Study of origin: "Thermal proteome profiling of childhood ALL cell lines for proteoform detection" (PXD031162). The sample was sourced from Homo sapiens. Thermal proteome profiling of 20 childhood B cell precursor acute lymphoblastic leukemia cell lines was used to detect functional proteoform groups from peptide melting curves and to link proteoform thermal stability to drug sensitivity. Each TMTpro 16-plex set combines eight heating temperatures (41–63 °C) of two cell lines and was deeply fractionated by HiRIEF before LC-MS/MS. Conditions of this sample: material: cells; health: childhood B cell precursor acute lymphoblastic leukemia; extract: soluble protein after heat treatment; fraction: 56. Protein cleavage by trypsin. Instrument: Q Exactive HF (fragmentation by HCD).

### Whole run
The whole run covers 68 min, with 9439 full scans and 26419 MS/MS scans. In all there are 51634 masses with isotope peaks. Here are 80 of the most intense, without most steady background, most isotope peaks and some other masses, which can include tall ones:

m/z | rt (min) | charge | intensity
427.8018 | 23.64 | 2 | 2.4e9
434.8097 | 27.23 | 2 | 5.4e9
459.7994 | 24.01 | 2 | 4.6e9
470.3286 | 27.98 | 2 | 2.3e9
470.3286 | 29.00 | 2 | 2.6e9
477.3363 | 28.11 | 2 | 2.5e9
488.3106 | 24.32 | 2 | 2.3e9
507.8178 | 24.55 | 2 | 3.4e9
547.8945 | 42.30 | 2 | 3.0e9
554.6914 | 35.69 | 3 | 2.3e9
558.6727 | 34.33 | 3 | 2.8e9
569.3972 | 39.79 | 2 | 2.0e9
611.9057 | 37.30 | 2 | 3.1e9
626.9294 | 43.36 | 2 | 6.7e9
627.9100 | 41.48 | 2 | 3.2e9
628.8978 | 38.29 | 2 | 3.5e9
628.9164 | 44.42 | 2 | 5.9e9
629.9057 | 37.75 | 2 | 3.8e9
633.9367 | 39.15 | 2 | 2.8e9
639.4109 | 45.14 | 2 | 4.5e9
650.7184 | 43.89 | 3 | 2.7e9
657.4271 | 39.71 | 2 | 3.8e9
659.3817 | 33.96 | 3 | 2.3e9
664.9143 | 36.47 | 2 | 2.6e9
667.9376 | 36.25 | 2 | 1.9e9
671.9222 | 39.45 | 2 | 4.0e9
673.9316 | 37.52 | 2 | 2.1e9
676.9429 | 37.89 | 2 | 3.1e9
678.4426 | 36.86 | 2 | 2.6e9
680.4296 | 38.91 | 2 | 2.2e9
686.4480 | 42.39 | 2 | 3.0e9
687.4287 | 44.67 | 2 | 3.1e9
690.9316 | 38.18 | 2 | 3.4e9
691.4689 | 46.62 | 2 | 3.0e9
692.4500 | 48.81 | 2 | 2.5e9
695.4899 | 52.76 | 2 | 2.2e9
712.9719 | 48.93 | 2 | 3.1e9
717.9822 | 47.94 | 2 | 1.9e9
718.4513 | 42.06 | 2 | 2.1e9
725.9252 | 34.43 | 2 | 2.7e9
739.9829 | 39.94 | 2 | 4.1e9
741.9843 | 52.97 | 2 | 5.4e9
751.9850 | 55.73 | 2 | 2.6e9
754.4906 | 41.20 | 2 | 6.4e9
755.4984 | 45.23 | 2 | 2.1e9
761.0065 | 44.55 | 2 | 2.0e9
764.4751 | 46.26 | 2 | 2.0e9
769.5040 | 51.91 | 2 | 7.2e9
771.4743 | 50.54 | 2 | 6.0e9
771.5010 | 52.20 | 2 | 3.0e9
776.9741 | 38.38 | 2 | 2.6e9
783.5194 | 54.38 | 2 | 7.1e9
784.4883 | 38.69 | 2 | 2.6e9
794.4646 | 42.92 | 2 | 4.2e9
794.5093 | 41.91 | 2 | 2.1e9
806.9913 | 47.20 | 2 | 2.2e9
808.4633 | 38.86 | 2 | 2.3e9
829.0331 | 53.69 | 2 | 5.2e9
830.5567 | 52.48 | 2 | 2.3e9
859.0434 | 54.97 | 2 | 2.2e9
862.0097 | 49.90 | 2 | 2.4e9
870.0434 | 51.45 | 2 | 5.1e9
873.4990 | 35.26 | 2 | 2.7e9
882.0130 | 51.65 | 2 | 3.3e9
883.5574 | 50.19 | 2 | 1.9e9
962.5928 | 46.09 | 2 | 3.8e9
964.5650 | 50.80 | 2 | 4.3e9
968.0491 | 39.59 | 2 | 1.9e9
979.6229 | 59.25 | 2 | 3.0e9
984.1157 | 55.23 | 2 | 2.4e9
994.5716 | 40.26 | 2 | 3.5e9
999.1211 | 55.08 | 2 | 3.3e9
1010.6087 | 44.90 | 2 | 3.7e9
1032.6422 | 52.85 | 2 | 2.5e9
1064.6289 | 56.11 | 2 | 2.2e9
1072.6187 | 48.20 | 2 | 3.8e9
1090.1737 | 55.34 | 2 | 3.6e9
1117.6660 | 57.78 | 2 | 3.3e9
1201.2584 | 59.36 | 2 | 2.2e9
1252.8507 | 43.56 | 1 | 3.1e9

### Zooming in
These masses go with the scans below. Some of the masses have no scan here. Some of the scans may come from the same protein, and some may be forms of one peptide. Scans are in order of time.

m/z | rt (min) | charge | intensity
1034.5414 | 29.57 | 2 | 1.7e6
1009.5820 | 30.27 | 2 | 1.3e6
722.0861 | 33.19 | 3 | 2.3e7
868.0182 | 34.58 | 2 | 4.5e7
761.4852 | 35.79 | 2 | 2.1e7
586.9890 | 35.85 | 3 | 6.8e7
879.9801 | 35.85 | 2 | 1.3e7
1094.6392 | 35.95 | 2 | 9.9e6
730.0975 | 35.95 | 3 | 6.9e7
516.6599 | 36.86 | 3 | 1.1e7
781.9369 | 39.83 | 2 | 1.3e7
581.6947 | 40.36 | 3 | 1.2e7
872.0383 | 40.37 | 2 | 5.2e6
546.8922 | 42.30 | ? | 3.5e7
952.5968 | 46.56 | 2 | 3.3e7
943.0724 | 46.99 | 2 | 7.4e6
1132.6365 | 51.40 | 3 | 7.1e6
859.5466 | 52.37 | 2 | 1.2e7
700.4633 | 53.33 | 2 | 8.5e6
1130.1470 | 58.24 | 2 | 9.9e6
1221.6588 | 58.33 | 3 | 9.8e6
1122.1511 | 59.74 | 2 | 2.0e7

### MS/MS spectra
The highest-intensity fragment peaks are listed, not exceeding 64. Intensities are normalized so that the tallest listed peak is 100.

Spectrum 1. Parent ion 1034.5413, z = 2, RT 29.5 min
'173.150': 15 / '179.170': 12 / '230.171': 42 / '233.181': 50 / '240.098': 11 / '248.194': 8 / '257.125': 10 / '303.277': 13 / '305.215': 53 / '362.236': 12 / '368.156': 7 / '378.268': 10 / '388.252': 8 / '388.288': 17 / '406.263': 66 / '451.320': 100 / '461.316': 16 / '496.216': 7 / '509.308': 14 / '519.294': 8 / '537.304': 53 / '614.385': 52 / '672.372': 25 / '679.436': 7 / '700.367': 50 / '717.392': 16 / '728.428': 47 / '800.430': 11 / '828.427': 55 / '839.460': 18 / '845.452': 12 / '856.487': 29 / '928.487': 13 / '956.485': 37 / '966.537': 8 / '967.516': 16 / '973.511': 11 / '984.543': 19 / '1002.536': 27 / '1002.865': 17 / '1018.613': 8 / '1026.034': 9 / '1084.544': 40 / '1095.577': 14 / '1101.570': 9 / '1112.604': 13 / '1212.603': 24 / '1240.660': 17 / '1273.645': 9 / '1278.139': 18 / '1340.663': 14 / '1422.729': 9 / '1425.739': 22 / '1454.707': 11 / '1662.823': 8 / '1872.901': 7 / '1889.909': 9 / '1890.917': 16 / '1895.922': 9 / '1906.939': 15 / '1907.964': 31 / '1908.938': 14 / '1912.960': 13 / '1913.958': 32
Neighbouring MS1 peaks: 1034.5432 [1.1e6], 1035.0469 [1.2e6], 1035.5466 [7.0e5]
Fragment matches:
257.125 internal QQ
305.215 tag ion
378.268 a1
406.263 b1
451.320 y1
509.308 a2
519.294 b2-H2O
537.304 b2
614.385 y2
672.372 a3
700.367 b3
728.428 y3
800.430 a4
828.427 b4
839.460 y4-NH3
856.487 y4
928.487 a5
956.485 b5
967.516 y5-NH3
984.543 y5
1026.034 precursor-NH3^2+
1084.544 b6
1095.577 y6-NH3
1112.604 y6
1212.603 b7
1240.660 y7
1340.663 b8
1454.707 b9
1662.823 y10
Peptide: [+304.2071]-TMYQQQQQNYK[+304.2071]
Conf.: secure, 99%
From: AT-rich interactive domain-containing protein 1A (ARID1A, O14497)

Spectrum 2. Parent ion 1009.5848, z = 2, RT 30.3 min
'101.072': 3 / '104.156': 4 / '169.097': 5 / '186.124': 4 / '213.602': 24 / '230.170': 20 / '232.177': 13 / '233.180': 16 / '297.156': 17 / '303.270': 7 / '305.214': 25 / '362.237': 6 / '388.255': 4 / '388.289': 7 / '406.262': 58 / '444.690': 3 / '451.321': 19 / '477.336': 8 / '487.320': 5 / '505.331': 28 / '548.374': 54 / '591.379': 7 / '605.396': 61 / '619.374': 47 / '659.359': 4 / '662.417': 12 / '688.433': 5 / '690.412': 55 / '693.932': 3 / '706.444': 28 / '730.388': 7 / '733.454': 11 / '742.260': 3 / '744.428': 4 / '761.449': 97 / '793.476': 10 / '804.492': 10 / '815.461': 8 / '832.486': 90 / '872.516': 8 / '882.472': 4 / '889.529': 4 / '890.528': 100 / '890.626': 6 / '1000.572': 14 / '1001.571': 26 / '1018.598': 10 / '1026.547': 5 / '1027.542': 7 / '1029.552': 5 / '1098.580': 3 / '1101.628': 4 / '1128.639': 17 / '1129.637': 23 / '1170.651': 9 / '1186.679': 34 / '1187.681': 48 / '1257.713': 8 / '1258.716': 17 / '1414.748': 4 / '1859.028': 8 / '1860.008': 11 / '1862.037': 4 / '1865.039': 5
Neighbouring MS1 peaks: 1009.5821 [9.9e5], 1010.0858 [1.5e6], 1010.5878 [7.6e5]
Fragment matches:
101.072 imm(Q)
169.097 internal AP
297.156 internal PAQ
305.214 tag ion
406.262 b1
451.321 y1
477.336 a2
487.320 b2-H2O
505.331 b2
548.374 y2
591.379 a3
605.396 y3
619.374 b3
662.417 a4
688.433 y4-H2O
690.412 b4
706.444 y4
733.454 a5
744.428 b5-NH3
761.449 b5
793.476 y5
804.492 a6
815.461 b6-NH3
832.486 b6
872.516 y6-H2O
890.528 y6
1000.572 b8
1128.639 b9
1129.637 b9 13C
1186.679 y9
1187.681 y9 13C
1257.713 y10
Peptide: [+304.2071]-TVNAAAPAQPSTGPK[+304.2071]
Conf.: secure, 99%
From: Amyloid beta A4 precursor protein-binding family B member 1-interacting protein (APBB1IP, Q7Z5R6)

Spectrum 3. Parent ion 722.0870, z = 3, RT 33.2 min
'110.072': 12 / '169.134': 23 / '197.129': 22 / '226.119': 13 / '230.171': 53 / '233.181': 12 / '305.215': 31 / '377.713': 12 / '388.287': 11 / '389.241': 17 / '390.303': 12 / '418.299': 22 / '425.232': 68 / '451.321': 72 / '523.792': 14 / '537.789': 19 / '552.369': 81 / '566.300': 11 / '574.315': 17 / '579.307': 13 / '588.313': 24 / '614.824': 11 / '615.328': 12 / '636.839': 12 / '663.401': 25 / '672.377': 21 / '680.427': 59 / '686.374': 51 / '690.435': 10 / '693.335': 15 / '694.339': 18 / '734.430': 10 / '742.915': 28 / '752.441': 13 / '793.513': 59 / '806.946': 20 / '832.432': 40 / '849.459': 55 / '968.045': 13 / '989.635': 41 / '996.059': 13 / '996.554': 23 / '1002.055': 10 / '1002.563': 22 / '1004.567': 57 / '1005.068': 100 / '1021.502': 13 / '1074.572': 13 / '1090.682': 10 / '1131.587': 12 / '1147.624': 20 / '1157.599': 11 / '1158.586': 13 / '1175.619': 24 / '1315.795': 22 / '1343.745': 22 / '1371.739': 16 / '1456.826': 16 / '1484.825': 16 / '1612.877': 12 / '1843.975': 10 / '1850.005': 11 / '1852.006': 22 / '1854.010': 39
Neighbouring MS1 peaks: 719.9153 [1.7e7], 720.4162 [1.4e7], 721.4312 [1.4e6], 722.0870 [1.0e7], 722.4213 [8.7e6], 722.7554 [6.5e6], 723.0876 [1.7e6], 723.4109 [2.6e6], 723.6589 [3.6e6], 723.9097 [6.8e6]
Fragment matches:
169.134 internal PV-CO
197.129 internal PV
226.119 internal PQ
305.215 tag ion
390.303 a1
418.299 b1
425.232 b4^2+
451.321 y1
537.789 b6^2+
552.369 y2
579.307 b7-H2O^2+
588.313 b7^2+
636.839 b8^2+
663.401 y3-NH3
680.427 y3
686.374 b9^2+
734.430 b3
742.915 b10^2+
793.513 y4
806.946 b11^2+
832.432 b4-NH3
849.459 b4
989.635 y6
1074.572 b6
1090.682 y7
1147.624 a7
1157.599 b7-H2O
1158.586 b7-NH3
1175.619 b7
1315.795 y9
1343.745 a9
1371.739 b9
1456.826 a10
1484.825 b10
1612.877 b11
Peptide: [+304.2071]-IC[+57.0215]RDPQTPVLQTK[+304.2071]
Conf.: secure, 99%
From: Targeting protein for Xklp2 (TPX2, Q9ULW0)

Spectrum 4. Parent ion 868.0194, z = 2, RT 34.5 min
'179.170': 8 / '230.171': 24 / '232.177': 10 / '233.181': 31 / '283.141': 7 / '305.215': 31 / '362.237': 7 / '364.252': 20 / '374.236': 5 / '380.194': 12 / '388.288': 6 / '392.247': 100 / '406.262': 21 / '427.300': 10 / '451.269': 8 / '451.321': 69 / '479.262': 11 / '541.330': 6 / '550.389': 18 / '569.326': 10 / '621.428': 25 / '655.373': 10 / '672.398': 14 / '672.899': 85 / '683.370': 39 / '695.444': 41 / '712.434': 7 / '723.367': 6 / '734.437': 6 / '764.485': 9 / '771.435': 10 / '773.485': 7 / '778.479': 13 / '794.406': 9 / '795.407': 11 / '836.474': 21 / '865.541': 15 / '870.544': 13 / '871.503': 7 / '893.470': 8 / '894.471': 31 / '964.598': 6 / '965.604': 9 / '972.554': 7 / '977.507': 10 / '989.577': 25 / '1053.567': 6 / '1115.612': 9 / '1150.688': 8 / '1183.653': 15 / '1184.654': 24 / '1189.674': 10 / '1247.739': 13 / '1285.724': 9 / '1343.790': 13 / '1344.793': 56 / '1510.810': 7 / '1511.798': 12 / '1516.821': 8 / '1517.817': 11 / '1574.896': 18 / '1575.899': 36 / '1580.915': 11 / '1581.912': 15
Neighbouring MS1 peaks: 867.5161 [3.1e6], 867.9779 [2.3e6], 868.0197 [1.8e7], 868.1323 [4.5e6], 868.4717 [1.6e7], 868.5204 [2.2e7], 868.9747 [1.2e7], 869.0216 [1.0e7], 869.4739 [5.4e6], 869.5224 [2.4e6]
Fragment matches:
283.141 internal PGQ
305.215 tag ion
364.252 a1
380.194 internal PPGQ
392.247 b1
451.321 y1
479.262 internal PPGQV
550.389 y2
621.428 y3
672.398 y10^2+
764.485 y4
771.435 b5
865.541 y5
964.598 y6
1343.790 y10
Peptide: [+304.2071]-SPPGQVTE[+14.0157]AVK[+304.2071]
Conf.: probable, 90%
From: Aldo-keto reductase family 1 member B1 (AKR1B1, P15121)

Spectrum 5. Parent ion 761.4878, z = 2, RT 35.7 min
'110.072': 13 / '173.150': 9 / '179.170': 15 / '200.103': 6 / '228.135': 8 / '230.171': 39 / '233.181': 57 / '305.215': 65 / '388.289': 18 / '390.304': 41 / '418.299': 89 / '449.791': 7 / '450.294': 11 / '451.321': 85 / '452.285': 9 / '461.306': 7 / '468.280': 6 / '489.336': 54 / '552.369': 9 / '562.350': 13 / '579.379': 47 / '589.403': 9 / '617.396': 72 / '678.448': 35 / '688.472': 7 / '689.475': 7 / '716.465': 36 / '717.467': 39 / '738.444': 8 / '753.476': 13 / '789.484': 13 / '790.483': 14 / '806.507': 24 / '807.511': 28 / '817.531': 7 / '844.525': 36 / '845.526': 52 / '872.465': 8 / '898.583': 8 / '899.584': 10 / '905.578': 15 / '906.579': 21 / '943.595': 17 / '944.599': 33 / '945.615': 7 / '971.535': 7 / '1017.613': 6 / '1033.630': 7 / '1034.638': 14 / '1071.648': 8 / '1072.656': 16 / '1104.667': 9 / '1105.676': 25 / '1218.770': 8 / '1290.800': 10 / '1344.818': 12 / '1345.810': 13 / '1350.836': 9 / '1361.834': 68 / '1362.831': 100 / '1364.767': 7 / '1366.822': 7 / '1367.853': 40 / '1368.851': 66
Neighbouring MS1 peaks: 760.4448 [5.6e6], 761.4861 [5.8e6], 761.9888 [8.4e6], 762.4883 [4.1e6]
Fragment matches:
305.215 tag ion
390.304 a1
418.299 b1
451.321 y1
489.336 b2
562.350 y2-NH3
579.379 y2
589.403 a3
617.396 b3
678.448 y3
688.472 a4
716.465 b4
789.484 y4-NH3
806.507 y4
844.525 b5
905.578 y5
943.595 b6
1033.630 y6
1071.648 b7
1104.667 y7
Peptide: [+304.2071]-LAQVQVQK[+304.2071]
Conf.: secure, 99%
From: Exosome complex component 10 (EXOSC10, Q01780)

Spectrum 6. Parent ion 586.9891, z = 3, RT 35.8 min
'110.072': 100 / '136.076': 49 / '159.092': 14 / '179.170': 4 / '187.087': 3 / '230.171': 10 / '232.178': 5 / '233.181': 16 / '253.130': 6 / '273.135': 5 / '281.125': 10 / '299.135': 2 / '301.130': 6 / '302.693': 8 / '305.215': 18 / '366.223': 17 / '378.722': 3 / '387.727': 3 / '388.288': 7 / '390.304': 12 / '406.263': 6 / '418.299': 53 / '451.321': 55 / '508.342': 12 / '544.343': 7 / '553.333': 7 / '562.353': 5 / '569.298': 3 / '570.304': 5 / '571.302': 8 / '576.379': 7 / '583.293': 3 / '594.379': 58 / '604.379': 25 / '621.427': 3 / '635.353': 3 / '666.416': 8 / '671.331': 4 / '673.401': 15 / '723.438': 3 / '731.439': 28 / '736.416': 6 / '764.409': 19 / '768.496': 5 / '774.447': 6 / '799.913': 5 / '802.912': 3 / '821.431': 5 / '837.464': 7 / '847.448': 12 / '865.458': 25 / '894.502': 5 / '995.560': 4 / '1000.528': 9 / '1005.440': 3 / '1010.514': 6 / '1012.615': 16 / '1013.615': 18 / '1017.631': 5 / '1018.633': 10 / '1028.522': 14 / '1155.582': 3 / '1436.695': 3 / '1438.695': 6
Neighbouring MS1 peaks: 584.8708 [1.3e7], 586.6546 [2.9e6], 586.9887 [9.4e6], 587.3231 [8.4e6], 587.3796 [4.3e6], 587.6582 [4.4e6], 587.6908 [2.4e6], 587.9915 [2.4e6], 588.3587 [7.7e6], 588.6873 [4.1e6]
Fragment matches:
110.072 imm(H)
136.076 imm(Y)
159.092 imm(W)
253.130 internal HE[+14.0157]-CO
273.135 internal YH-CO
281.125 internal HE[+14.0157]
301.130 internal YH
305.215 tag ion
366.223 y3^2+
390.304 a1
418.299 b1
451.321 y1
576.379 a2
583.293 b6^2+
594.379 y2
604.379 b2
671.331 y7^2+
731.439 y3
736.416 a3
764.409 b3
837.464 a4
847.448 b4-H2O
865.458 b4
894.502 y4
1000.528 a5
1010.514 b5-H2O
1028.522 b5
1155.582 y6
Peptide: [+304.2071]-LWC[+57.0215]TYHE[+14.0157]K[+304.2071]
Conf.: probable, 90%
From: Aldo-keto reductase family 1 member B1 (AKR1B1, P15121)

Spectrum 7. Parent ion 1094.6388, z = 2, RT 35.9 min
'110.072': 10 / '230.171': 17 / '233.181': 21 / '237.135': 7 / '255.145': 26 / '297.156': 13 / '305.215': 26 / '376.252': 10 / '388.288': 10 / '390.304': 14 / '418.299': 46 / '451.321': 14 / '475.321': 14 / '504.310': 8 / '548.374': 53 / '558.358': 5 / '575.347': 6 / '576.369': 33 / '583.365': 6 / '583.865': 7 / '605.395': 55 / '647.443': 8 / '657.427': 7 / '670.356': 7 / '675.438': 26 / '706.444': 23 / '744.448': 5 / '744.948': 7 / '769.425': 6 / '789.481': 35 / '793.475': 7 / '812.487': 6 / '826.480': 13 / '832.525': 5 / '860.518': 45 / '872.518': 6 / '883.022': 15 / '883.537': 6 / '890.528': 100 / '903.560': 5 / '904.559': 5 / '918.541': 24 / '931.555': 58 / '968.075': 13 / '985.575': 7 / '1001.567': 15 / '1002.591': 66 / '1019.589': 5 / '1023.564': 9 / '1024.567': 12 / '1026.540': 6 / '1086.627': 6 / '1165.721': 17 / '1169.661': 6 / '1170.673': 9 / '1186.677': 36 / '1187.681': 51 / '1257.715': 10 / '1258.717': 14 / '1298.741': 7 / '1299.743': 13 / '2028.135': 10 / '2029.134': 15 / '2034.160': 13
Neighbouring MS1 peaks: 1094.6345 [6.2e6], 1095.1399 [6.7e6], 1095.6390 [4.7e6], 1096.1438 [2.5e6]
Compared with scan 2, the neutral mass is about 170.11 Da heavier. Shared peaks include scan 2's y1, y2, y3, y4, y5, y6, y9 and y10. Moved by the same mass: that scan's b1 to 576.369 (b3 here), b2 to 675.438 (b4 here), b3 to 789.481 (b5 here), b4 to 860.518 (b6 here), b5 to 931.555 (b7 here).
Fragment matches:
297.156 internal PAQ
305.215 tag ion
390.304 a1
418.299 b1
451.321 y1
475.321 b2
548.374 y2
558.358 b3-H2O
576.369 b3
605.395 y3
647.443 a4
657.427 b4-H2O
675.438 b4
706.444 y4
789.481 b5
793.475 y5
832.525 a6
860.518 b6
872.518 y6-H2O
890.528 y6
903.560 a7
904.559 a7 13C
931.555 b7
1001.567 y7-NH3
1002.591 b8
1169.661 y9-NH3
1170.673 b10
1186.677 y9
1187.681 y9 13C
1257.715 y10
1258.717 y10 13C
1298.741 b11
Peptide: [+304.2071]-LGTVNAAAPAQPSTGPK[+304.2071]
Conf.: secure, 99%
From: Amyloid beta A4 precursor protein-binding family B member 1-interacting protein (APBB1IP, Q7Z5R6)

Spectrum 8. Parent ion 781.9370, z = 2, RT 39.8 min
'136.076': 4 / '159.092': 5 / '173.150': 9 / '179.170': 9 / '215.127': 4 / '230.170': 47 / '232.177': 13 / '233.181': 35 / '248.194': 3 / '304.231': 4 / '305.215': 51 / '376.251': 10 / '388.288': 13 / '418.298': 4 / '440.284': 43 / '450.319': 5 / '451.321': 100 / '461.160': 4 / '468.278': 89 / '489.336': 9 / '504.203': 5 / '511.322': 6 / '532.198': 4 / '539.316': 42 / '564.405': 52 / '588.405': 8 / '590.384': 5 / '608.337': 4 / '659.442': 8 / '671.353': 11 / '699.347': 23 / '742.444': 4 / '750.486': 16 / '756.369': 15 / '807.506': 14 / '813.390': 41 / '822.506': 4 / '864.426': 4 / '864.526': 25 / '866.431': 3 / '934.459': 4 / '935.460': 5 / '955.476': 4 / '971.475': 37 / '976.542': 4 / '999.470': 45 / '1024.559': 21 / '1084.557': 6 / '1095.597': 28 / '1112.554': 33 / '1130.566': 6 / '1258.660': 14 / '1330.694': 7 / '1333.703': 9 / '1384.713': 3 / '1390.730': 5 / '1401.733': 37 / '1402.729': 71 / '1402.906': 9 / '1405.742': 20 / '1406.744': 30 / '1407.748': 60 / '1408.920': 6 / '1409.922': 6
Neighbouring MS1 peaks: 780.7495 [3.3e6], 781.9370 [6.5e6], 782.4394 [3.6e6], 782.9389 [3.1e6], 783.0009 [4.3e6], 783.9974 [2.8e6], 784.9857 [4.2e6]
Fragment matches:
136.076 imm(Y)
159.092 imm(W)
305.215 tag ion
440.284 a1
451.321 y1
461.160 internal C[+57.0215]GGW
468.278 b1
511.322 a2
539.316 b2
564.405 y2
671.353 a3
699.347 b3
750.486 y3
756.369 b4
807.506 y4
813.390 b5
864.526 y5
971.475 a6
999.470 b6
1024.559 y6
1084.557 a7
1095.597 y7
1112.554 b7
Peptide: [+304.2071]-YAC[+57.0215]GGWLK[+304.2071]
Conf.: probable, 85%
Other possibilities: [+304.2071]-YAC[+57.0215]GGWIK[+304.2071] (outside chance, 15%)
Leucine and isoleucine cannot be told apart here.
From: Neprilysin (MME, P08473) (or a close relative)

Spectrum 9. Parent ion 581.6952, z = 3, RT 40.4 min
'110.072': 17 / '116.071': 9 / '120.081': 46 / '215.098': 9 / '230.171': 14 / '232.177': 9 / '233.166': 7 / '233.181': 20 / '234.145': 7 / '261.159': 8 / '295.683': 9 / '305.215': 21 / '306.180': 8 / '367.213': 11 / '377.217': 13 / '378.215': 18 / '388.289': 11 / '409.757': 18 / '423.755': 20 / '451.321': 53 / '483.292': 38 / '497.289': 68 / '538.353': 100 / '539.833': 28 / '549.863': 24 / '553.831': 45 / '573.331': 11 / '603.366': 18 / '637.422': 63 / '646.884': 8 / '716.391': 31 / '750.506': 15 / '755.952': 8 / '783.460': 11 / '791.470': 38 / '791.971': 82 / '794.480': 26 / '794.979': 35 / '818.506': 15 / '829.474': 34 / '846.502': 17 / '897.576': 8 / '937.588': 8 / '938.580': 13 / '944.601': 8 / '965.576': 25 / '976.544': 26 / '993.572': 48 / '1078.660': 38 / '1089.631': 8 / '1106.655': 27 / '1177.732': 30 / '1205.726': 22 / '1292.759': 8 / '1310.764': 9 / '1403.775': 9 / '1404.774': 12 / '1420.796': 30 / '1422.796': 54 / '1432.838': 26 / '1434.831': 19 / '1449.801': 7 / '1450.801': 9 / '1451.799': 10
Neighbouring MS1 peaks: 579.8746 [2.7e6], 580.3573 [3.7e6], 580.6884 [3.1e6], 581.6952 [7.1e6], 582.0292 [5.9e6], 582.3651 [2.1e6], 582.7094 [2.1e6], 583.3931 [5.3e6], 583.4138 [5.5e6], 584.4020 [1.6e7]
Fragment matches:
120.081 imm(F)
233.166 internal LF-CO
261.159 internal LF
295.683 b2^2+
305.215 tag ion
367.213 b3^2+
423.755 b4^2+
451.321 y1
497.289 b5^2+
538.353 y2
553.831 b6^2+
573.331 b2-NH3
603.366 b7^2+
637.422 y3
646.884 b8^2+
716.391 b3-NH3
750.506 y4
818.506 a4
829.474 b4-NH3
846.502 b4
897.576 y5
965.576 a5
976.544 b5-NH3
993.572 b5
1078.660 a6
1089.631 b6-NH3
1106.655 b6
1177.732 a7
1205.726 b7
1292.759 b8
Peptide: [+304.2071]-REE[+14.0157]LFIVSK[+304.2071]
Conf.: probable, 90%
From: Aldo-keto reductase family 1 member B1 (AKR1B1, P15121)

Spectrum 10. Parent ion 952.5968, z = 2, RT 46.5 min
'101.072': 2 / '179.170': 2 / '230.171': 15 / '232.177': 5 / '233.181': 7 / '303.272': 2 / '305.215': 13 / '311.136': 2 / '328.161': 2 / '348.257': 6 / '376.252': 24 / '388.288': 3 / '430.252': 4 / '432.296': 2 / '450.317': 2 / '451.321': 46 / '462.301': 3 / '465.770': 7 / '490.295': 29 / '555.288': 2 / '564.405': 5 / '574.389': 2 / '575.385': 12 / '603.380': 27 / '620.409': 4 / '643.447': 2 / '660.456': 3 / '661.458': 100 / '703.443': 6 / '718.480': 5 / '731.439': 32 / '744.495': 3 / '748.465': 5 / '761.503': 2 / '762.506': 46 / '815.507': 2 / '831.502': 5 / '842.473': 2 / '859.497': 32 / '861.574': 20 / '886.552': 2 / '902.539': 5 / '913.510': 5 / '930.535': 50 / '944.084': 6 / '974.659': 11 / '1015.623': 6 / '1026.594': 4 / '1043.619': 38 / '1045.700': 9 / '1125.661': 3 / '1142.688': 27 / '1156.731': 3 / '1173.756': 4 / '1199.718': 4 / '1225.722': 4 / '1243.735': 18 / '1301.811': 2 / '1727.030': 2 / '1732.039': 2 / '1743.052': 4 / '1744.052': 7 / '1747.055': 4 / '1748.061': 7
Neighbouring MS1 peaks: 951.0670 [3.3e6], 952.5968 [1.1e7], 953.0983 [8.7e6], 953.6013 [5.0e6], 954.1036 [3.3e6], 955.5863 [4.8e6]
Fragment matches:
101.072 imm(Q)
305.215 tag ion
328.161 internal QQA
348.257 a1
376.252 b1
451.321 y1
462.301 a2
490.295 b2
564.405 y2
575.385 a3
603.380 b3
643.447 y3-H2O
661.458 y3
703.443 a4
731.439 b4
744.495 y4-H2O
762.506 y4
831.502 a5
842.473 b5-NH3
859.497 b5
861.574 y5
902.539 a6
913.510 b6-NH3
930.535 b6
944.084 precursor-NH3^2+
974.659 y6
1015.623 a7
1026.594 b7-NH3
1043.619 b7
1045.700 y7
1125.661 b8-NH3
1142.688 b8
1156.731 y8-NH3
1173.756 y8
1225.722 b9-H2O
1243.735 b9
1301.811 y9
Peptide: [+304.2071]-ANLQQAIVTPLK[+304.2071]
Conf.: secure, 99%
From: Targeting protein for Xklp2 (TPX2, Q9ULW0)

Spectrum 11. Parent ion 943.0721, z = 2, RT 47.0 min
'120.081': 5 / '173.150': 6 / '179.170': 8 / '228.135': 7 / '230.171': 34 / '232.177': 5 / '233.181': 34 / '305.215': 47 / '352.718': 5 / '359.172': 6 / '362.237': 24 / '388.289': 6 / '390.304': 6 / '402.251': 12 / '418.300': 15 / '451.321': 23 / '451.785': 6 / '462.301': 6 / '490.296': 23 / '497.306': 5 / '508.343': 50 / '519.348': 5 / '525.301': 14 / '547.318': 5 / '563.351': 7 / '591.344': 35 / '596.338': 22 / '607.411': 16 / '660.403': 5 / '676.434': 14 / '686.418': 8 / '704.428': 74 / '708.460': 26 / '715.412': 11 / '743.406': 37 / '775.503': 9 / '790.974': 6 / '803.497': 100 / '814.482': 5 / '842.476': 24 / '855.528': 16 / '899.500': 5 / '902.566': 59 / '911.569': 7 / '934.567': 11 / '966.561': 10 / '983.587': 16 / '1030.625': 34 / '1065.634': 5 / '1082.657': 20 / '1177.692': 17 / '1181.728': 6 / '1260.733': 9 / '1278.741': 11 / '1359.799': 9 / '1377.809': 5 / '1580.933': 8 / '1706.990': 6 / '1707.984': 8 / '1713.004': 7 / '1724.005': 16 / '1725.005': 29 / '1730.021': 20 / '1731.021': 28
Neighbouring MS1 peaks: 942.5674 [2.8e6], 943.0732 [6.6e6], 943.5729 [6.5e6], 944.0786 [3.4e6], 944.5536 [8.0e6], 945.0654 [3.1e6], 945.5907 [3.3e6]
Fragment matches: no ion series assigned
Peptide: unknown

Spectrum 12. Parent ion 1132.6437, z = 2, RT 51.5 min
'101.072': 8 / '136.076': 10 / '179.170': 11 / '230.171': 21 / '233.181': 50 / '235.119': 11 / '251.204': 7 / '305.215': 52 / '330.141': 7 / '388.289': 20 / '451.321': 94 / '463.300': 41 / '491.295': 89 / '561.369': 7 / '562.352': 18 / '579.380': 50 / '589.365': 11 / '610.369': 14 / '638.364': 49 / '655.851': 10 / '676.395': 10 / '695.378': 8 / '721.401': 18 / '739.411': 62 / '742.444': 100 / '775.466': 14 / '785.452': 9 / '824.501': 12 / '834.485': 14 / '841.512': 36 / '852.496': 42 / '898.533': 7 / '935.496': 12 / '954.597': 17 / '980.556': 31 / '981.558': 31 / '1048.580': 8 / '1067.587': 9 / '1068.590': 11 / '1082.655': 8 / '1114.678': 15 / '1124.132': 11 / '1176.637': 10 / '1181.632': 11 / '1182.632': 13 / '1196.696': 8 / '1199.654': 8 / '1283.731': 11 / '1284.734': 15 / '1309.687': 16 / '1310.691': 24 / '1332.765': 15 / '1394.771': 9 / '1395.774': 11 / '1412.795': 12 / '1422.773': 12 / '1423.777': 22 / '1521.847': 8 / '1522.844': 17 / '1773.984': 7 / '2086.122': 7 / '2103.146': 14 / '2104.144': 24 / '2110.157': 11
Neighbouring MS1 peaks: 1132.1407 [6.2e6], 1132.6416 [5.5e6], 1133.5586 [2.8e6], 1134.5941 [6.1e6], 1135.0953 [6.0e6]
Fragment matches:
101.072 imm(Q)
136.076 imm(Y)
305.215 tag ion
330.141 internal QSN
451.321 y1
463.300 a1
491.295 b1
561.369 y2-H2O
562.352 y2-NH3
579.380 y2
610.369 a2
638.364 b2
721.401 b3-H2O
739.411 b3
742.444 y3
824.501 a4
834.485 b4-H2O
841.512 y4
852.496 b4
954.597 y5
980.556 b5
981.558 b5 13C
1067.587 b6
1068.590 b6 13C
1082.655 y6
1181.632 b7
1182.632 b7 13C
1196.696 y7
1283.731 y8
1284.734 y8 13C
1309.687 b8
1310.691 b8 13C
1394.771 y9-NH3
1395.774 y9-NH3 13C
1422.773 b9
1423.777 b9 13C
1521.847 b10
1522.844 b10 13C
Peptide: [+304.2071]-WFTIQSNQLVYQK[+304.2071] isolated at M+1
Conf.: secure, 99%
From: Arf-GAP with coiled-coil, ANK repeat and PH domain-containing protein 1 (ACAP1, Q15027)

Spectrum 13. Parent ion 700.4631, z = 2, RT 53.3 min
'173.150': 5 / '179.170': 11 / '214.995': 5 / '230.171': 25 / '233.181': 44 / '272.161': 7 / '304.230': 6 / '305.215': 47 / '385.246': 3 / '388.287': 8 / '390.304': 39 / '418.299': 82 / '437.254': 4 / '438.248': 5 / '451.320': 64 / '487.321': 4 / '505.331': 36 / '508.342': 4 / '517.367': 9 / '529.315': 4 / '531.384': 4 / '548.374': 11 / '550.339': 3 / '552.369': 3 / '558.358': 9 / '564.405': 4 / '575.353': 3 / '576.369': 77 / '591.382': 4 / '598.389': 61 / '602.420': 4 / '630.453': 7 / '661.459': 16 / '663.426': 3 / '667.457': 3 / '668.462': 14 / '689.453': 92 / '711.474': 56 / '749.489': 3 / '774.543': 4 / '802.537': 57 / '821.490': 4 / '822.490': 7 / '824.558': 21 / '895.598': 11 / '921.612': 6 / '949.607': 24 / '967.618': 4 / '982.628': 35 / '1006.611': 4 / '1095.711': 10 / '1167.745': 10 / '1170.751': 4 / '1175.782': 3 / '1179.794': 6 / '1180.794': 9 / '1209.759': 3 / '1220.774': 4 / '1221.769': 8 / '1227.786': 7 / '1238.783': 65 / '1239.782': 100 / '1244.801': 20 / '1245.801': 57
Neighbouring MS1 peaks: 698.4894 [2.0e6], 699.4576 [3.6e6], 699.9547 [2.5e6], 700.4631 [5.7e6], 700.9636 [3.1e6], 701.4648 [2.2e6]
Fragment matches:
272.161 internal SAL
305.215 tag ion
385.246 internal SALL
390.304 a1
418.299 b1
451.320 y1
487.321 b2-H2O
505.331 b2
548.374 a3
558.358 b3-H2O
576.369 b3
598.389 y2
661.459 a4
689.453 b4
711.474 y3
774.543 a5
802.537 b5
824.558 y4
895.598 y5
921.612 a6
949.607 b6
982.628 y6
Peptide: [+304.2071]-LSALLFK[+304.2071]
Conf.: probable, 85%
Other possibilities: [+304.2071]-LSAILFK[+304.2071] (outside chance, 15%)
Leucine and isoleucine cannot be told apart here.
From: Nucleosome-remodeling factor subunit BPTF (BPTF, Q12830) (or a close relative)

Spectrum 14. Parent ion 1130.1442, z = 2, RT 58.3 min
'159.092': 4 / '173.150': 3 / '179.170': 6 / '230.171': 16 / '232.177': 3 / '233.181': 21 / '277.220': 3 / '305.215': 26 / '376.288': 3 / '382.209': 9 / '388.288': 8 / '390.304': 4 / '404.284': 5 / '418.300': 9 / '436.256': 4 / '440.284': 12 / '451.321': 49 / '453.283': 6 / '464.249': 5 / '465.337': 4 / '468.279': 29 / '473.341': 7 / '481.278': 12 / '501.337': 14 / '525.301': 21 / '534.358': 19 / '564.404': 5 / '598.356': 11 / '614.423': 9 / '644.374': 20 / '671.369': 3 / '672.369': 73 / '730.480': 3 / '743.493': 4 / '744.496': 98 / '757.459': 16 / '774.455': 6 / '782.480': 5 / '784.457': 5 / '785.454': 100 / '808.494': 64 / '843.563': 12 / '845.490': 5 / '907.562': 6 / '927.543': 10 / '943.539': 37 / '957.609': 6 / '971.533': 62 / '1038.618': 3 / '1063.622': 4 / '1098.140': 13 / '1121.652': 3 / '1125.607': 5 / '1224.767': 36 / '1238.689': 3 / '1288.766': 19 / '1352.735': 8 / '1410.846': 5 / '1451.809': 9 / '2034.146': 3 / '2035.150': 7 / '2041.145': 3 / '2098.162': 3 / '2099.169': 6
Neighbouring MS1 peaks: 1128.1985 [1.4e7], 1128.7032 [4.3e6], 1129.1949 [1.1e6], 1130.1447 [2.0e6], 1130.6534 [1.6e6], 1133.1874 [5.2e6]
Fragment matches:
159.092 imm(W)
305.215 tag ion
382.209 internal PGLN
440.284 a1
451.321 y1
468.279 b1
481.278 internal PGLNV
525.301 b2
534.358 y2-CH4SO
598.356 y2
644.374 a3
672.369 b3
744.496 y4-CH4SO
757.459 a4
785.454 b4
808.494 y4
843.563 y5-CH4SO
907.562 y5
943.539 a5
957.609 y6-CH4SO
971.533 b5
1125.607 b7
1224.767 y9-CH4SO
1238.689 b8
1288.766 y9
1352.735 b9
1410.846 y10-CH4SO
1451.809 b10
Peptide: [+304.2071]-YGFLWPGLNVPLM[+15.9949]K[+304.2071]
Conf.: secure, 99%
From: Small ribosomal subunit protein uS5m (MRPS5, P82675)

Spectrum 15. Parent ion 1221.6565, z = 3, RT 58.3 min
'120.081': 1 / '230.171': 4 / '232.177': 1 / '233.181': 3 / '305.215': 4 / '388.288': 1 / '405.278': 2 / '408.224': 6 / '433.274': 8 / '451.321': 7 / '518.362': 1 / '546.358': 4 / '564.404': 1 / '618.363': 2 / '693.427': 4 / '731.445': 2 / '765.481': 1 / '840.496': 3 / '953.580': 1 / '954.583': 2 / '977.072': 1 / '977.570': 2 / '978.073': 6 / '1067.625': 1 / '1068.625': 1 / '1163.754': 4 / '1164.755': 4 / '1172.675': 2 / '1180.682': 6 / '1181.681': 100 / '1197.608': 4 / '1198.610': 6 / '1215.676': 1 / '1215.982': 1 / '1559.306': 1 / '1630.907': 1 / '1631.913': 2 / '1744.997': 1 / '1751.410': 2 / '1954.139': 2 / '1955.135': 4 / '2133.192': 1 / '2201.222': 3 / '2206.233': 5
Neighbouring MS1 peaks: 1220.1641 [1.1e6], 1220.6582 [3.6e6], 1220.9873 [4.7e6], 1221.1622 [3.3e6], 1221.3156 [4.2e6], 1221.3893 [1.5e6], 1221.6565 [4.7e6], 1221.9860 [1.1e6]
Fragment matches:
120.081 imm(F)
305.215 tag ion
405.278 a1
433.274 b1
451.321 y1
518.362 a2
546.358 b2
564.404 y2
693.427 b3
765.481 y4
840.496 b4
953.580 b5
954.583 b5 13C
1067.625 b6
1068.625 b6 13C
Peptide: [+304.2071]-QLFFLNFAQVWC[+57.0215]GTYRPEYAVNSIK[+304.2071] isolated at M+3
Conf.: probable, 85%
From: Neprilysin (MME, P08473)

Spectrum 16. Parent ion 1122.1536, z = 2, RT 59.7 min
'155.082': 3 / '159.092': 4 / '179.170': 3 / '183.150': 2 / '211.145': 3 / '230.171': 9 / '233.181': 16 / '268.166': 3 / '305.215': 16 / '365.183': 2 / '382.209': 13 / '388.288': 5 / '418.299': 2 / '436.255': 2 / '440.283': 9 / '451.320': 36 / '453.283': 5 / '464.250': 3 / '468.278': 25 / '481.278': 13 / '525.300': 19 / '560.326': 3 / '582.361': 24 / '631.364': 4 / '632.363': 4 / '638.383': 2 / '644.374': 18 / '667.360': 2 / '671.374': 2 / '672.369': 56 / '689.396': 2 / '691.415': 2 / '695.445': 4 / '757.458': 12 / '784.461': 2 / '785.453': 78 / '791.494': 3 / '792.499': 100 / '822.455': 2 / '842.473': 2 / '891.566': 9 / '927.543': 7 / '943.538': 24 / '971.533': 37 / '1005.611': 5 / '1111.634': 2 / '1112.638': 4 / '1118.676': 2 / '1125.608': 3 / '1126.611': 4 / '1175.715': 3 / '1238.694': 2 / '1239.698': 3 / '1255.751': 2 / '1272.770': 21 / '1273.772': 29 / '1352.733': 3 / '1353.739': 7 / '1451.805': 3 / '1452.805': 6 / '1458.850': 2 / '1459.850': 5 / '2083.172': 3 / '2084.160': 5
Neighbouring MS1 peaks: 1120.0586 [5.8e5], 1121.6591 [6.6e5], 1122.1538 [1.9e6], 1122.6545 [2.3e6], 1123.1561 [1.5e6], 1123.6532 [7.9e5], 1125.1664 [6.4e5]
Relative to scan 14, this peptide measures about 15.98 Da lighter. Recurring here: that scan's b3, b4, b5, b7, b8, b9, b10 and y1. Moved by the same mass: scan 14's y2 to 582.361, y4 to 792.499, y5 to 891.566, y9 to 1272.770.
Fragment matches:
155.082 internal PG
159.092 imm(W)
183.150 internal PL-CO
211.145 internal PL
268.166 internal PGL
305.215 tag ion
382.209 internal PGLN
440.283 a1
451.320 y1
468.278 b1
481.278 internal PGLNV
525.300 b2
582.361 y2
644.374 a3
672.369 b3
695.445 y3
757.458 a4
785.453 b4
792.499 y4
891.566 y5
943.538 a5
971.533 b5
1005.611 y6
1125.608 b7
1175.715 y8
1238.694 b8
1239.698 b8 13C
1255.751 y9-NH3
1272.770 y9
1273.772 y9 13C
1352.733 b9
1451.805 b10
1458.850 y10
Peptide: [+304.2071]-YGFLWPGLNVPLMK[+304.2071]
Conf.: secure, 99%
From: Small ribosomal subunit protein uS5m (MRPS5, P82675)

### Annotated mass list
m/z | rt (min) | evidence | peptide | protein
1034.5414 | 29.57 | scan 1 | [+304.2071]-TMYQQQQQNYK[+304.2071] | ARID1A
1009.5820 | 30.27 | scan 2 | [+304.2071]-TVNAAAPAQPSTGPK[+304.2071] | APBB1IP
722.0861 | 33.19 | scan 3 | [+304.2071]-IC[+57.0215]RDPQTPVLQTK[+304.2071] | TPX2
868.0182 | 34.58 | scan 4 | [+304.2071]-SPPGQVTE[+14.0157]AVK[+304.2071] | AKR1B1
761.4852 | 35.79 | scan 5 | [+304.2071]-LAQVQVQK[+304.2071] | EXOSC10
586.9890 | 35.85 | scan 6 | [+304.2071]-LWC[+57.0215]TYHE[+14.0157]K[+304.2071] | AKR1B1
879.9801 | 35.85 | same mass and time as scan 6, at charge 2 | [+304.2071]-LWC[+57.0215]TYHE[+14.0157]K[+304.2071] | AKR1B1
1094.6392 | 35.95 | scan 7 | [+304.2071]-LGTVNAAAPAQPSTGPK[+304.2071] | APBB1IP
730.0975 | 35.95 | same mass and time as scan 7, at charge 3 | [+304.2071]-LGTVNAAAPAQPSTGPK[+304.2071] | APBB1IP
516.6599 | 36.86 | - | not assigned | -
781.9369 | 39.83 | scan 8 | [+304.2071]-YAC[+57.0215]GGWLK[+304.2071] | MME (or a close relative)
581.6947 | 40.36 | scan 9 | [+304.2071]-REE[+14.0157]LFIVSK[+304.2071] | AKR1B1
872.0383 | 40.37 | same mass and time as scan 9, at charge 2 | [+304.2071]-REE[+14.0157]LFIVSK[+304.2071] | AKR1B1
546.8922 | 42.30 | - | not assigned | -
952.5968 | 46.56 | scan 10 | [+304.2071]-ANLQQAIVTPLK[+304.2071] | TPX2
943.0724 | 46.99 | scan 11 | not assigned | -
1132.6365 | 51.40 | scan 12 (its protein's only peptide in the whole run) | [+304.2071]-WFTIQSNQLVYQK[+304.2071] isolated at M+1 | ACAP1 (rests on one peptide)
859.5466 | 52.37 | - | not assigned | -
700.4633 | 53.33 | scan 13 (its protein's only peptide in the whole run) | [+304.2071]-LSALLFK[+304.2071] | BPTF (or a close relative) (rests on one peptide)
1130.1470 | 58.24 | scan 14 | [+304.2071]-YGFLWPGLNVPLM[+15.9949]K[+304.2071] | MRPS5
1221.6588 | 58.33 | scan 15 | [+304.2071]-QLFFLNFAQVWC[+57.0215]GTYRPEYAVNSIK[+304.2071] isolated at M+3 | MME
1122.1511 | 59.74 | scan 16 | [+304.2071]-YGFLWPGLNVPLMK[+304.2071] | MRPS5

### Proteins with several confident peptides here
- Scans 2 and 7: 2 peptides of Amyloid beta A4 precursor protein-binding family B member 1-interacting protein (APBB1IP, Q7Z5R6). These scans cover residues 443-459 of its 666 residues.
- Scans 3 and 10: 2 peptides of Targeting protein for Xklp2 (TPX2, Q9ULW0). These scans cover residues 64-75 and 363-375 of its 747 residues.
- Scans 4, 6 and 9: 3 peptides of Aldo-keto reductase family 1 member B1 (AKR1B1, P15121). These scans cover residues 23-33 and 70-86 of its 316 residues.
- Scans 8 and 15: 2 peptides of Neprilysin (MME, P08473). These scans cover residues 86-93 and 684-708 of its 750 residues. 1 of the peptides could also come from a close relative.